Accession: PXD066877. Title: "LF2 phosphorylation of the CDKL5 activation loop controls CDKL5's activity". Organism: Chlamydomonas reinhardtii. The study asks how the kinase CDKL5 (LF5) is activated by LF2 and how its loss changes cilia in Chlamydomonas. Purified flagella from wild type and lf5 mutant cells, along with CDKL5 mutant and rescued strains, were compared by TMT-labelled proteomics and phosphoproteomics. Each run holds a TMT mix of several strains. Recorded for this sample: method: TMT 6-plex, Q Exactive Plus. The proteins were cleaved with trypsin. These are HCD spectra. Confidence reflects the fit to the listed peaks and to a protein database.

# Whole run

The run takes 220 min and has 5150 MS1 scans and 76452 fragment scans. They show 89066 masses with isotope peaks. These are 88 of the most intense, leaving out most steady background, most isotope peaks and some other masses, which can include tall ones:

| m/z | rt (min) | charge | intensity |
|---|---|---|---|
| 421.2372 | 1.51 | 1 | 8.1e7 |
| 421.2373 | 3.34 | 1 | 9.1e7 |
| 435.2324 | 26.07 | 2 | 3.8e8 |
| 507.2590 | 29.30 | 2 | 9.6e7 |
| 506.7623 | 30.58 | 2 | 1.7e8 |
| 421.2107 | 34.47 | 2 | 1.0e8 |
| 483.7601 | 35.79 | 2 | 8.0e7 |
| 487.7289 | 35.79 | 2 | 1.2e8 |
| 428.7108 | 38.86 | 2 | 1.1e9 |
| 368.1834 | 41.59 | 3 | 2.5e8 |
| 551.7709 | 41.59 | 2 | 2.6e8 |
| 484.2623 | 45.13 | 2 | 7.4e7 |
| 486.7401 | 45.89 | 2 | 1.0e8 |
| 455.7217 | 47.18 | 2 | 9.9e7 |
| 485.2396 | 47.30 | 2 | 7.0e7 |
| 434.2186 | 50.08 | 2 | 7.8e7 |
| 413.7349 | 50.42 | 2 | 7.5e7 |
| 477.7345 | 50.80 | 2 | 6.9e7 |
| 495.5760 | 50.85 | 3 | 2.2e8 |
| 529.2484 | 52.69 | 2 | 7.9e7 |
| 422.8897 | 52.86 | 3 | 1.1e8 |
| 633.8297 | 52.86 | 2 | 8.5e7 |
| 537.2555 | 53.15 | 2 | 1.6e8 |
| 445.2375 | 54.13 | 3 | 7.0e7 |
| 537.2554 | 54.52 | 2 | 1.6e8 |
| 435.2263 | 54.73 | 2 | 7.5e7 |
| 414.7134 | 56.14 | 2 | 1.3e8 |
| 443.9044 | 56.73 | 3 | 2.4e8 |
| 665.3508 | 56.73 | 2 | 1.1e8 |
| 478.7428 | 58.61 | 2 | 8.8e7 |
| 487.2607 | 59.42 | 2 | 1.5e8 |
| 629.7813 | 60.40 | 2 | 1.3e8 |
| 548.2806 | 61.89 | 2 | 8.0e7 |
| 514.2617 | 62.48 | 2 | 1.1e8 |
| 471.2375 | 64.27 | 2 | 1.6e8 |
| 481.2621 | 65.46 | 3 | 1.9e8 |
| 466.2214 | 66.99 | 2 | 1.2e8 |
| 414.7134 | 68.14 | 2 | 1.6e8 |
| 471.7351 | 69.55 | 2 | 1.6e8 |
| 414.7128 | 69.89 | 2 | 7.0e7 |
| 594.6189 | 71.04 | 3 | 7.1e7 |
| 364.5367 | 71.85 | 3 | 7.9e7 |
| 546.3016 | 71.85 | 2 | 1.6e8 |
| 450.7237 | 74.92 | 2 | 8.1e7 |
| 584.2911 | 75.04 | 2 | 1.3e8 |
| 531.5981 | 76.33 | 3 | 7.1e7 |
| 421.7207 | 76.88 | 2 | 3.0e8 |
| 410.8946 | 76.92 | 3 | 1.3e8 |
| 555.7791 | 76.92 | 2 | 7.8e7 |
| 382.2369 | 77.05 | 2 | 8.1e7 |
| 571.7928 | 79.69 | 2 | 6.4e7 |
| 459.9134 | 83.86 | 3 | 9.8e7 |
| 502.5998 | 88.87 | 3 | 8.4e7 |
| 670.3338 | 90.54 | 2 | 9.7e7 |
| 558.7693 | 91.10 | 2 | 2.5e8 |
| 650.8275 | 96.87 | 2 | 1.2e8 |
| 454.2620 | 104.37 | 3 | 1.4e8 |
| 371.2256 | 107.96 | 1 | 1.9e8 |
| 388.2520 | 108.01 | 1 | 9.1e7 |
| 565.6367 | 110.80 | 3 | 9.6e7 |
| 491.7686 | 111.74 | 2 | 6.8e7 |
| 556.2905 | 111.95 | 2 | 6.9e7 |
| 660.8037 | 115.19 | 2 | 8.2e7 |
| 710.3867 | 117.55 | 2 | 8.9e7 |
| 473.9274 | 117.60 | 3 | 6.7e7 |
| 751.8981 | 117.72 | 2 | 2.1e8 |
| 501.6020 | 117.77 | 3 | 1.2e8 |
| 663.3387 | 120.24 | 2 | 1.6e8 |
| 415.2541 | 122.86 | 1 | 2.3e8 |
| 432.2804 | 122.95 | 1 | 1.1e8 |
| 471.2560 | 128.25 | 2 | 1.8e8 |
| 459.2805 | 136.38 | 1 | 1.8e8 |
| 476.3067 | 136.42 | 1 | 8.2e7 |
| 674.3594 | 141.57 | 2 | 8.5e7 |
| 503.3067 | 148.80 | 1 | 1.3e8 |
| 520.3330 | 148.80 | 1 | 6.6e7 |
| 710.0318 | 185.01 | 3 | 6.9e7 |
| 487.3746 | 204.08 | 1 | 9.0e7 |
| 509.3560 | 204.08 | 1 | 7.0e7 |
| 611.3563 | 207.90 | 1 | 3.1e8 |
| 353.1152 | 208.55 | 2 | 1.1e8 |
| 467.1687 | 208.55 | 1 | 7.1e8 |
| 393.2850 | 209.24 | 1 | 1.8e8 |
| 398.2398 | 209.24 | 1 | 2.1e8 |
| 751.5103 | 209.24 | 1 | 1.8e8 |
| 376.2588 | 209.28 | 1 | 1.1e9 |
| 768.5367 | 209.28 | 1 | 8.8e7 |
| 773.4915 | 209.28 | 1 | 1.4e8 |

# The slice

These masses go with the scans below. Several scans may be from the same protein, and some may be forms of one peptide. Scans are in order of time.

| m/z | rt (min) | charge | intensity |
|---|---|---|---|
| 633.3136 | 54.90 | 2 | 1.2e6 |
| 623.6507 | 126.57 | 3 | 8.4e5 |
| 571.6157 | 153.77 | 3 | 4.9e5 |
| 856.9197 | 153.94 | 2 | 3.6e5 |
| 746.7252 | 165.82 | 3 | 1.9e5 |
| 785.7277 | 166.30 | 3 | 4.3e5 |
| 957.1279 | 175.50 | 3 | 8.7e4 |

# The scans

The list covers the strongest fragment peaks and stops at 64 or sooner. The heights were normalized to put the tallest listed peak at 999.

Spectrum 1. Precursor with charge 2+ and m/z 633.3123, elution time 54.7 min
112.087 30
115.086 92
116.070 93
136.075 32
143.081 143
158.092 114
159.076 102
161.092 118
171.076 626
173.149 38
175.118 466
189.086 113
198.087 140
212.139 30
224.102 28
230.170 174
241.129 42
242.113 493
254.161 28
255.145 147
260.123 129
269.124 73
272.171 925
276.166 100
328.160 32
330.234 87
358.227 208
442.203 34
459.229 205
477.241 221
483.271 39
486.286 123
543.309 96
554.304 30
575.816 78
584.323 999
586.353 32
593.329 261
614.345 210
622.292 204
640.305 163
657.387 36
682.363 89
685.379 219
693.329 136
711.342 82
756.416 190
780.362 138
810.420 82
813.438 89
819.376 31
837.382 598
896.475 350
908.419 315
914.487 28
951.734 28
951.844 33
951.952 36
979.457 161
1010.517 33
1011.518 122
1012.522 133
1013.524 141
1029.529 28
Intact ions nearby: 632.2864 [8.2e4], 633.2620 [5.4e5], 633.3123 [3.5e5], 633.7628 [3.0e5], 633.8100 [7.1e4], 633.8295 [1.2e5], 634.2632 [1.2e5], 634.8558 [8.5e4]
Interpretation: [TMT6plex]-QQGAAAGT[Phospho]PR
Match confidence: very strong
From: Dynein heavy chain (CHLRE_01g021950v5, A0A2K3E6A9)
Assignments:
- R-NH3 immonium, 112.087
- internal AA-CO, 115.086
- internal AA, 143.081
- y(1)-NH3, 158.092
- y(1), 175.118
- whole tag, 230.170
- y(2)-H2O, 254.161
- y(2)-NH3, 255.145
- y(2), 272.171
- internal QGAA, 328.160
- a(1), 330.234
- b(1), 358.227
- b(2), 486.286
- b(3), 543.309
- y(6)-H3PO4, 554.304
- prec-H3PO4++, 584.323
- a(4), 586.353
- b(4), 614.345
- a(5), 657.387
- y(8)-H3PO4, 682.363
- b(5), 685.379
- b(6), 756.416
- y(9)-H3PO4, 810.420
- b(7), 813.438
- b(8)-H3PO4, 896.475

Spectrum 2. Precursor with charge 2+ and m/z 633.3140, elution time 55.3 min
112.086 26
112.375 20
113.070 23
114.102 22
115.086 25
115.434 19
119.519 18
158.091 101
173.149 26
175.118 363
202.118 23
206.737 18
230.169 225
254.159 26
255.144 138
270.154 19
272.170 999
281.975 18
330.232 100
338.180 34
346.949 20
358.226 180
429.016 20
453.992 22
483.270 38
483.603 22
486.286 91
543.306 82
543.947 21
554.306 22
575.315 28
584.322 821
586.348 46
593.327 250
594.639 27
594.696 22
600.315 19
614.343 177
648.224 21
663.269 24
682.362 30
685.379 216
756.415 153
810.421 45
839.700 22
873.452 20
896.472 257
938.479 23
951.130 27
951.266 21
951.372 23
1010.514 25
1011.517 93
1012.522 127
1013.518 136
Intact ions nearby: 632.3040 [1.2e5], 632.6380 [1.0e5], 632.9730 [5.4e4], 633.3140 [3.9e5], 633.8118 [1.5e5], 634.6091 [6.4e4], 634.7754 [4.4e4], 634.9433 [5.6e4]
Same precursor as scan 1. The peaks in common include scan 1's b(1), b(2), b(3), b(4), b(5), b(6), y(1) and y(2).
Interpretation: [TMT6plex]-QQGAAAGT[Phospho]PR
Match confidence: very strong
From: Dynein heavy chain (CHLRE_01g021950v5, A0A2K3E6A9)
Assignments:
- R-NH3 immonium, 112.086
- y(1)-NH3, 158.091
- y(1), 175.118
- whole tag, 230.169
- y(2)-H2O, 254.159
- y(2)-NH3, 255.144
- y(2), 272.170
- a(1), 330.232
- b(1), 358.226
- y(5)-H3PO4, 483.270
- b(2), 486.286
- b(3), 543.306
- y(6)-H3PO4, 554.306
- prec-H3PO4++, 584.322
- a(4), 586.348
- b(4), 614.343
- y(8)-H3PO4, 682.362
- b(5), 685.379
- b(6), 756.415
- y(9)-H3PO4, 810.421
- b(8)-H3PO4, 896.472

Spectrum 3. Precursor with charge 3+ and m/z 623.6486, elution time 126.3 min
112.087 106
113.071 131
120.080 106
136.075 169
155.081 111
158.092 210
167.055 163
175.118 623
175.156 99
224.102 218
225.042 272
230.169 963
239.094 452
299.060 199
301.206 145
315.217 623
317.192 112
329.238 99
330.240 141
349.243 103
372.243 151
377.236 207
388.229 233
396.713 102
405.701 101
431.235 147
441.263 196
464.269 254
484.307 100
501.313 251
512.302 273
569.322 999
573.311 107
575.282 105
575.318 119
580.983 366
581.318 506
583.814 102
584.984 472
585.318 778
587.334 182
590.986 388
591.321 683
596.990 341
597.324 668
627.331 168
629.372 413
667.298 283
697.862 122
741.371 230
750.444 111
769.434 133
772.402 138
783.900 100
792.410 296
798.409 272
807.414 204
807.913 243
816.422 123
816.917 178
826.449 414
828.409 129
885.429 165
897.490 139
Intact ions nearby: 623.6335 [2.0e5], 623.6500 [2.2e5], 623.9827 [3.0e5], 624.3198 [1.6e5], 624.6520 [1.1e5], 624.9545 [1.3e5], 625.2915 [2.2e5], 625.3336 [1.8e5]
Interpretation: [TMT6plex]-FSYNSGTSS[Phospho]PK[TMT6plex]R
Match confidence: moderate
Could also be: [TMT6plex]-FSYNSGTS[Phospho]SPK[TMT6plex]R - very weak; [TMT6plex]-FSYNSGT[Phospho]SSPK[TMT6plex]R - very weak
Too few site-determining ions to place the modification firmly.
From: Uncharacterized protein (CHLRE_09g415650v5, A0A2K3DFZ1)
Assignments, taking the likeliest candidate:
- R-NH3 immonium, 112.087
- F immonium, 120.080
- Y immonium, 136.075
- y(1)-NH3, 158.092
- y(1), 175.118
- whole tag, 230.169
- y(3)++, 315.217
- a(1), 349.243
- b(1), 377.236
- b(2), 464.269
- prec-H3PO4+++, 590.986
- prec-H3PO4+++ isotope, 591.321
- b(3), 627.331
- y(11)-H3PO4++, 697.862
- b(4), 741.371
- b(5), 828.409
- b(6), 885.429

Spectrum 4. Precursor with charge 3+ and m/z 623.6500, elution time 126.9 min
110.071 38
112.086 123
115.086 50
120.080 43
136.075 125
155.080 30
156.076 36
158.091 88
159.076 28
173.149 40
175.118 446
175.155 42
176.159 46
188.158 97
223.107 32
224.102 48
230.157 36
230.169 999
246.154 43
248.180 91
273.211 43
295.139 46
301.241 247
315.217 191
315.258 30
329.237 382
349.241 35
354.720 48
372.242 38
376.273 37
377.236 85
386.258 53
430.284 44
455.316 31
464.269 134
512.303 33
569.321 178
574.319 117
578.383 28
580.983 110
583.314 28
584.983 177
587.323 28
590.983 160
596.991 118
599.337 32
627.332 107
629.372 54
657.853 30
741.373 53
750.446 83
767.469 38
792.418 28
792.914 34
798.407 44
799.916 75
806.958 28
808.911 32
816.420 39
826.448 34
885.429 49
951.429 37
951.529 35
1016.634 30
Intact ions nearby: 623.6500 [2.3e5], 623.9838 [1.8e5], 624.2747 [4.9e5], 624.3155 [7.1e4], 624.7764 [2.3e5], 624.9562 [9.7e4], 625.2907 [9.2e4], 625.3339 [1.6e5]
Interpretation: [TMT6plex]-FSYNSGTSS[Phospho]PK[TMT6plex]R
Match confidence: moderate
Could also be: [TMT6plex]-FSYNSGTS[Phospho]SPK[TMT6plex]R - very weak; [TMT6plex]-FSYNSGT[Phospho]SSPK[TMT6plex]R - very weak
Too few site-determining ions to place the modification firmly.
From: Uncharacterized protein (CHLRE_09g415650v5, A0A2K3DFZ1)
Assignments, taking the likeliest candidate:
- R-NH3 immonium, 112.086
- F immonium, 120.080
- Y immonium, 136.075
- y(1)-NH3, 158.091
- y(1), 175.118
- whole tag, 230.169
- y(3)++, 315.217
- a(1), 349.241
- b(1), 377.236
- b(2), 464.269
- prec-H3PO4+++, 590.983
- a(3), 599.337
- b(3), 627.332
- b(4), 741.373
- b(6), 885.429

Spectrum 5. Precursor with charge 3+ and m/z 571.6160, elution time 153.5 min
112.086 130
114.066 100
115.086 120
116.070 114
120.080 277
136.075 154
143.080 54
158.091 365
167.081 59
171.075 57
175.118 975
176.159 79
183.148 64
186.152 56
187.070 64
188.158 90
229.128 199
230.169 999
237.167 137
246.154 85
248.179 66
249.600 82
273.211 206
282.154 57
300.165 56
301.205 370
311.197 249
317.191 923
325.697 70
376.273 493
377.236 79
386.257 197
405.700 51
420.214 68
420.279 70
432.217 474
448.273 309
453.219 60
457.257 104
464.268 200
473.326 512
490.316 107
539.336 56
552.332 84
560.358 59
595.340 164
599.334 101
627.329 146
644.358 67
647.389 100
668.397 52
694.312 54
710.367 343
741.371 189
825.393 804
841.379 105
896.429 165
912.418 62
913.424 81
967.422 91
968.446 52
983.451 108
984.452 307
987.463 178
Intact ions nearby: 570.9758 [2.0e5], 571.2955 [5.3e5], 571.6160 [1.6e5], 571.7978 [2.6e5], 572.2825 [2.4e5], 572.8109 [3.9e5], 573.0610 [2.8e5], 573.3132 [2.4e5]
Interpretation: [TMT6plex]-FSYNS[Phospho]GTSSPK[TMT6plex]
Match confidence: strong
Could also be: [TMT6plex]-FSYNSGT[Phospho]SSPK[TMT6plex] - very weak
Too few site-determining ions to place the modification firmly.
From: Uncharacterized protein (CHLRE_09g415650v5, A0A2K3DFZ1)
Assignments, taking the likeliest candidate:
- F immonium, 120.080
- Y immonium, 136.075
- whole tag, 230.169
- y(2)++, 237.167
- y(1), 376.273
- b(1), 377.236
- b(2), 464.268
- y(2), 473.326
- y(3), 560.358
- a(3), 599.334
- b(3), 627.329
- y(4), 647.389
- b(4), 741.371
Another precursor seems to contribute: [TMT6plex]-AFFDDAAR/2 at m/z 571.29, with y(1) 175.118, y(2) 246.154, y(3) 317.191, y(4) 432.217, b(2) 448.273, b(3) 595.340, y(6) 694.312, b(4) 710.367, b(5) 825.393, y(7) 841.379, b(6) 896.429

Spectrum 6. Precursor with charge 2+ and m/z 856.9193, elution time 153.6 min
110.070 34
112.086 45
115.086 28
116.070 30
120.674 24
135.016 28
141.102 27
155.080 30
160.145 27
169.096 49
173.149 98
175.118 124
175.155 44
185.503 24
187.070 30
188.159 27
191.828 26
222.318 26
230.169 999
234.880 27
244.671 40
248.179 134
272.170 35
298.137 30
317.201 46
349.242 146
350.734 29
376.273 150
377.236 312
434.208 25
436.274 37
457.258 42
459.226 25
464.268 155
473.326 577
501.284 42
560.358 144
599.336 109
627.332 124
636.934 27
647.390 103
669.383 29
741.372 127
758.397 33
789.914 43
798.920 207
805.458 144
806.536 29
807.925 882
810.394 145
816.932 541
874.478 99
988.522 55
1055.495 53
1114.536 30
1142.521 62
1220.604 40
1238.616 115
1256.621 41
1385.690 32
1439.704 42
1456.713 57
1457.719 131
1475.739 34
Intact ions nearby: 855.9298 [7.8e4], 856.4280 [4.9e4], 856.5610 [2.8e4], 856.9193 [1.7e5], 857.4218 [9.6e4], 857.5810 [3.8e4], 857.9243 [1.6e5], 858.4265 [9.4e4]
Same neutral mass as scan 5, in a different charge state and at about the same time. The peaks in common include scan 5's b(1), b(2), b(3), b(4), y(1), y(2), y(3) and y(4).
Interpretation: [TMT6plex]-FSYNS[Phospho]GTSSPK[TMT6plex]
Match confidence: very strong
From: Uncharacterized protein (CHLRE_09g415650v5, A0A2K3DFZ1)
Assignments:
- whole tag, 230.169
- a(1), 349.242
- y(1), 376.273
- b(1), 377.236
- a(2), 436.274
- b(2), 464.268
- y(2), 473.326
- y(3), 560.358
- a(3), 599.336
- b(3), 627.332
- y(4), 647.390
- b(4), 741.372
- y(6), 805.458
- prec-H3PO4++, 807.925
- b(5)-H3PO4, 810.394
- y(7)-H3PO4, 874.478
- y(8)-H3PO4, 988.522
- b(8)-H3PO4, 1055.495
- b(9)-H3PO4, 1142.521
- y(10)-H3PO4, 1238.616

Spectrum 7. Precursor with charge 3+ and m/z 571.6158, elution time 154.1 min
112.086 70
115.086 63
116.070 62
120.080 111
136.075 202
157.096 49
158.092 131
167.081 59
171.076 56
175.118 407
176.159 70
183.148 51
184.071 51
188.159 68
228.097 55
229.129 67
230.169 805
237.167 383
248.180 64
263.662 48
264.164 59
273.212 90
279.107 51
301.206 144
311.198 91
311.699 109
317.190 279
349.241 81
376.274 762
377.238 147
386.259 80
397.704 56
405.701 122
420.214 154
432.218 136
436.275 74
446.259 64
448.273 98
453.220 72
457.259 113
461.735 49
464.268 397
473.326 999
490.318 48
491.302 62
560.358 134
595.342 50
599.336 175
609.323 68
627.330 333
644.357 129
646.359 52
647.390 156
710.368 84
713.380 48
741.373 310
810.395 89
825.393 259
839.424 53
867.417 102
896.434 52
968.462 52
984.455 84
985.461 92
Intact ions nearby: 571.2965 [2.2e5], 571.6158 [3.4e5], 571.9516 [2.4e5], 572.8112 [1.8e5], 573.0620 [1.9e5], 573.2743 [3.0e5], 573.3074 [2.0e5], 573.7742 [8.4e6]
The same precursor as scan 5. Shared peaks include scan 5's b(2), b(3), b(4), y(1), y(2), y(2)++, y(3) and y(4).
Interpretation: [TMT6plex]-FSYNS[Phospho]GTSSPK[TMT6plex]
Match confidence: very strong
From: Uncharacterized protein (CHLRE_09g415650v5, A0A2K3DFZ1)
Assignments:
- F immonium, 120.080
- Y immonium, 136.075
- whole tag, 230.169
- y(2)++, 237.167
- a(1), 349.241
- y(1), 376.274
- b(1), 377.238
- a(2), 436.275
- b(2)-H2O, 446.259
- b(2), 464.268
- y(2), 473.326
- y(3), 560.358
- a(3), 599.336
- b(3)-H2O, 609.323
- b(3), 627.330
- y(4), 647.390
- a(4), 713.380
- b(4), 741.373
- b(5)-H3PO4, 810.395
- b(6)-H3PO4, 867.417
- b(7)-H3PO4, 968.462
Another precursor seems to contribute: [TMT6plex]-AFFDDAAR/2 at m/z 571.30, with y(1) 175.118, y(3) 317.190, y(4) 432.218, b(2) 448.273, b(3) 595.342, b(4) 710.368, b(5) 825.393, b(6) 896.434

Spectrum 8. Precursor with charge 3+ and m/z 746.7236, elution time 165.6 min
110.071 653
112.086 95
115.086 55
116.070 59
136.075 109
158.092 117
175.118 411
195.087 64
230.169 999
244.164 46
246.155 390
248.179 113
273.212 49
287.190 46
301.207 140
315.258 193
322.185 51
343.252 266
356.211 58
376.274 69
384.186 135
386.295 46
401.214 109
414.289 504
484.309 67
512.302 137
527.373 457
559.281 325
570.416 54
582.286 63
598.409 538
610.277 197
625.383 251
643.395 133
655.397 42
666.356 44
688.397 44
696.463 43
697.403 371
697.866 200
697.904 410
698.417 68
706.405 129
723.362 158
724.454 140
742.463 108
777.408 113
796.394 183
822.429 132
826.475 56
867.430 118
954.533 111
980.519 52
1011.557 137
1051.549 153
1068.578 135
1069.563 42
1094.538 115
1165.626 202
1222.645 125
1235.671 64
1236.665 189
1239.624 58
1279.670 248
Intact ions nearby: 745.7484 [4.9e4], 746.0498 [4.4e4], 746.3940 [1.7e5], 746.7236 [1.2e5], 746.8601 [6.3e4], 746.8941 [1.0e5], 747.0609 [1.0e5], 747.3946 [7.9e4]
Interpretation: [TMT6plex]-GS[Phospho]GVLVHGGPGGGAGAVVVPER
Match confidence: very strong
From: Dynein heavy chain (CHLRE_01g021950v5, A0A2K3E6A9)
Assignments:
- H immonium, 110.071
- R-NH3 immonium, 112.086
- y(1)-NH3, 158.092
- y(1), 175.118
- whole tag, 230.169
- b(1), 287.190
- b(2)-H3PO4, 356.211
- y(3)-NH3, 384.186
- y(3), 401.214
- b(4)-H3PO4, 512.302
- a(4), 582.286
- b(4), 610.277
- b(5)-H3PO4, 625.383
- y(6), 698.417
- b(5), 723.362
- b(6)-H3PO4, 724.454
- b(6), 822.429
- y(8), 826.475
- y(10), 954.533
- y(11), 1011.557
- y(12)-NH3, 1051.549
- y(12), 1068.578
- y(13), 1165.626
- y(14), 1222.645
- y(15), 1279.670

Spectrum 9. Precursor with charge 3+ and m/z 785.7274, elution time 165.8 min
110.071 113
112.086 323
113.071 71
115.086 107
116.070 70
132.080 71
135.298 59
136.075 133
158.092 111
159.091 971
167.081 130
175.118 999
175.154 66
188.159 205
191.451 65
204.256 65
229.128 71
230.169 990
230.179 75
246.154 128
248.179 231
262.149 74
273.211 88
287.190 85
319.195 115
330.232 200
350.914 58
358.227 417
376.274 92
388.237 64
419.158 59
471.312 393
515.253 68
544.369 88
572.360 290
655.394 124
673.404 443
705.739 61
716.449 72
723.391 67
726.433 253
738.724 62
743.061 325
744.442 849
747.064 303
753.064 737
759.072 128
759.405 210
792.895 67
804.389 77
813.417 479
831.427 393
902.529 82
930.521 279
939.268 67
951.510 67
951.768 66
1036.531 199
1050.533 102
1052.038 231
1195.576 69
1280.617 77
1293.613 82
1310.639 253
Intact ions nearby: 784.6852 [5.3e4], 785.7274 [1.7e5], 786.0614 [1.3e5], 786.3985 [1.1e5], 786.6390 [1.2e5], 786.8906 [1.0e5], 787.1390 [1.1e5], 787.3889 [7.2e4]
Interpretation: [TMT6plex]-GALTTAWPSSS[Phospho]RPGSSVGTAR
Match confidence: weak
Could also be: [TMT6plex]-GALTTAWPSS[Phospho]SRPGSSVGTAR - very weak; [TMT6plex]-GALTTAWPS[Phospho]SSRPGSSVGTAR - very weak
Too few site-determining ions to place the modification firmly.
From: Dynein heavy chain (CHLRE_01g021950v5, A0A2K3E6A9)
Assignments, taking the likeliest candidate:
- R-NH3 immonium, 112.086
- y(1)-NH3, 158.092
- W immonium, 159.091
- y(1), 175.118
- y(2)-NH3, 229.128
- whole tag, 230.169
- y(2), 246.154
- b(1), 287.190
- a(2), 330.232
- b(2), 358.227
- b(3), 471.312
- b(4), 572.360
- b(5)-H2O, 655.394
- b(5), 673.404
- a(6), 716.449
- b(6)-H2O, 726.433
- b(6), 744.442
- prec-H3PO4+++, 753.064
- y(16)-H3PO4++, 792.895
- y(9)-H2O, 813.417
- y(9), 831.427
- a(7), 902.529
- b(7), 930.521

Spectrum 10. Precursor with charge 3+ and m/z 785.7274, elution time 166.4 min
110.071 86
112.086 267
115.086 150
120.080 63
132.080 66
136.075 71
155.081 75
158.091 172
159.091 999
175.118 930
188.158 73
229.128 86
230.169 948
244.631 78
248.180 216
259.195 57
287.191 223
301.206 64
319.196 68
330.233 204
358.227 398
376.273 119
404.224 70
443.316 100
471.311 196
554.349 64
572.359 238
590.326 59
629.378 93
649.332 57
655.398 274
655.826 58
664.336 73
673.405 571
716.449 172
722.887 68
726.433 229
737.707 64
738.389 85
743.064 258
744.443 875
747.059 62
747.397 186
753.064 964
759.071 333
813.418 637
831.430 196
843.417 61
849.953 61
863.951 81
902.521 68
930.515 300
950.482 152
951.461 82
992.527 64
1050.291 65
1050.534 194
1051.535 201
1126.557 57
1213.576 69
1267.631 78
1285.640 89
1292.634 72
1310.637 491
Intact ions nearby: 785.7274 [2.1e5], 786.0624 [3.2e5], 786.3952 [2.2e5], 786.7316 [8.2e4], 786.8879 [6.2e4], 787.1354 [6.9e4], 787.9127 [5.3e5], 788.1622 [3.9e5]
Interpretation: [TMT6plex]-GALTTAWPSSSRPGS[Phospho]SVGTAR
Match confidence: weak
Could also be: [TMT6plex]-GALTTAWPSSS[Phospho]RPGSSVGTAR - very weak; [TMT6plex]-GALTTAWPS[Phospho]SSRPGSSVGTAR - very weak; [TMT6plex]-GALTTAWPSS[Phospho]SRPGSSVGTAR - very weak
Too few site-determining ions to place the modification firmly.
From: Dynein heavy chain (CHLRE_01g021950v5, A0A2K3E6A9)
Assignments, taking the likeliest candidate:
- R-NH3 immonium, 112.086
- internal PG, 155.081
- y(1)-NH3, 158.091
- W immonium, 159.091
- y(1), 175.118
- y(2)-NH3, 229.128
- whole tag, 230.169
- a(1), 259.195
- b(1), 287.191
- a(2), 330.233
- b(2), 358.227
- y(4), 404.224
- a(3), 443.316
- b(3), 471.311
- b(4)-H2O, 554.349
- b(4), 572.359
- y(6), 590.326
- b(5)-H2O, 655.398
- y(14)-H3PO4++, 664.336
- b(5), 673.405
- a(6), 716.449
- b(12)++, 722.887
- b(6)-H2O, 726.433
- b(6), 744.443
- prec-H3PO4+++, 753.064
- y(9)-H3PO4, 813.418
- y(17)-H3PO4++, 843.417
- a(7), 902.521
- b(7), 930.515
- y(19)-H3PO4++, 950.482

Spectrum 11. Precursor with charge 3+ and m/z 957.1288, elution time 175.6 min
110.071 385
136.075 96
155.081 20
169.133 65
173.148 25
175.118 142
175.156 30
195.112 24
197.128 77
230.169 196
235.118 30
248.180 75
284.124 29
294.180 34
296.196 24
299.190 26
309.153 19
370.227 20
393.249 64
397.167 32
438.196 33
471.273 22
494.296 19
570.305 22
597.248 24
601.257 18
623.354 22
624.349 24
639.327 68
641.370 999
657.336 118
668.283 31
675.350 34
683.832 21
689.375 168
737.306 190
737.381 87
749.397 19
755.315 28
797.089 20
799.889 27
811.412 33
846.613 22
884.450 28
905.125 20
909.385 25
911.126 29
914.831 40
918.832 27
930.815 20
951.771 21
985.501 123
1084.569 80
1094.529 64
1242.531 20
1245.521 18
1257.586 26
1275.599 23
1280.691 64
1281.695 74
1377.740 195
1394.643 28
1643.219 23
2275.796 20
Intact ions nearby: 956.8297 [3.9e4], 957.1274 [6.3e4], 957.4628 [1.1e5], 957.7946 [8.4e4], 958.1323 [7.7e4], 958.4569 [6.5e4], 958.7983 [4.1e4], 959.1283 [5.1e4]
Interpretation: [TMT6plex]-S[Phospho]AEASPGPGEYHPPVVTAGDPAGAGLR
Match confidence: very strong
From: Uncharacterized protein (CHLRE_09g415650v5, A0A2K3DFZ1)
Assignments:
- H immonium, 110.071
- Y immonium, 136.075
- internal PG, 155.081
- internal PV-CO, 169.133
- y(1), 175.118
- internal PP, 195.112
- internal PV, 197.128
- whole tag, 230.169
- internal HP, 235.118
- internal PGE, 284.124
- internal PPV, 294.180
- internal PVV, 296.196
- internal PGPG, 309.153
- b(2)-H3PO4, 370.227
- internal PPVV, 393.249
- b(1), 397.167
- internal PGPGE, 438.196
- internal PPVVT, 494.296
- b(4)-H3PO4, 570.305
- b(3), 597.248
- internal PGPGEY, 601.257
- y(7)-NH3, 624.349
- y(7), 641.370
- b(5)-H3PO4, 657.336
- b(4), 668.283
- y(15)++, 689.375
- b(5)-H2O, 737.306
- y(16)-NH3++, 749.397
- b(5), 755.315
- b(7)-H3PO4, 811.412
- y(10), 884.450
- b(7), 909.385
- y(11), 985.501
- y(12), 1084.569
- b(10)-H3PO4, 1094.529
- b(11)-H3PO4, 1257.586
- y(14), 1280.691
- y(14) isotope, 1281.695
- y(15), 1377.740
- b(12)-H3PO4, 1394.643

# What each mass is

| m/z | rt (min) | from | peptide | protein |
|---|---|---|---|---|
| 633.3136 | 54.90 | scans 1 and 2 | [TMT6plex]-QQGAAAGT[Phospho]PR | Dynein heavy chain (A0A2K3E6A9) |
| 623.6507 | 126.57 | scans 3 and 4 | [TMT6plex]-FSYNSGTSS[Phospho]PK[TMT6plex]R (site uncertain) | Uncharacterized protein (A0A2K3DFZ1) |
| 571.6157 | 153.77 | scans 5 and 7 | [TMT6plex]-FSYNS[Phospho]GTSSPK[TMT6plex] | Uncharacterized protein (A0A2K3DFZ1) |
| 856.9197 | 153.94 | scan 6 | [TMT6plex]-FSYNS[Phospho]GTSSPK[TMT6plex] | Uncharacterized protein (A0A2K3DFZ1) |
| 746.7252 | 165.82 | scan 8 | [TMT6plex]-GS[Phospho]GVLVHGGPGGGAGAVVVPER | Dynein heavy chain (A0A2K3E6A9) |
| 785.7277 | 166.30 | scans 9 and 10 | [TMT6plex]-GALTTAWPSSS[Phospho]RPGSSVGTAR (site uncertain) | Dynein heavy chain (A0A2K3E6A9) |
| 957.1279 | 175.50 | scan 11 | [TMT6plex]-S[Phospho]AEASPGPGEYHPPVVTAGDPAGAGLR | Uncharacterized protein (A0A2K3DFZ1) |

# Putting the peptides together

- Scans 1, 2, 8, 9 and 10: 3 peptides of Dynein heavy chain (CHLRE_01g021950v5, A0A2K3E6A9). These scans cover residues 6395-6404, 6526-6546 and 7022-7043 of its 7388 residues.
- Scans 3, 4, 5, 6, 7 and 11: 3 peptides of Uncharacterized protein (CHLRE_09g415650v5, A0A2K3DFZ1). These scans cover residues 271-297 and 415-426 of its 613 residues.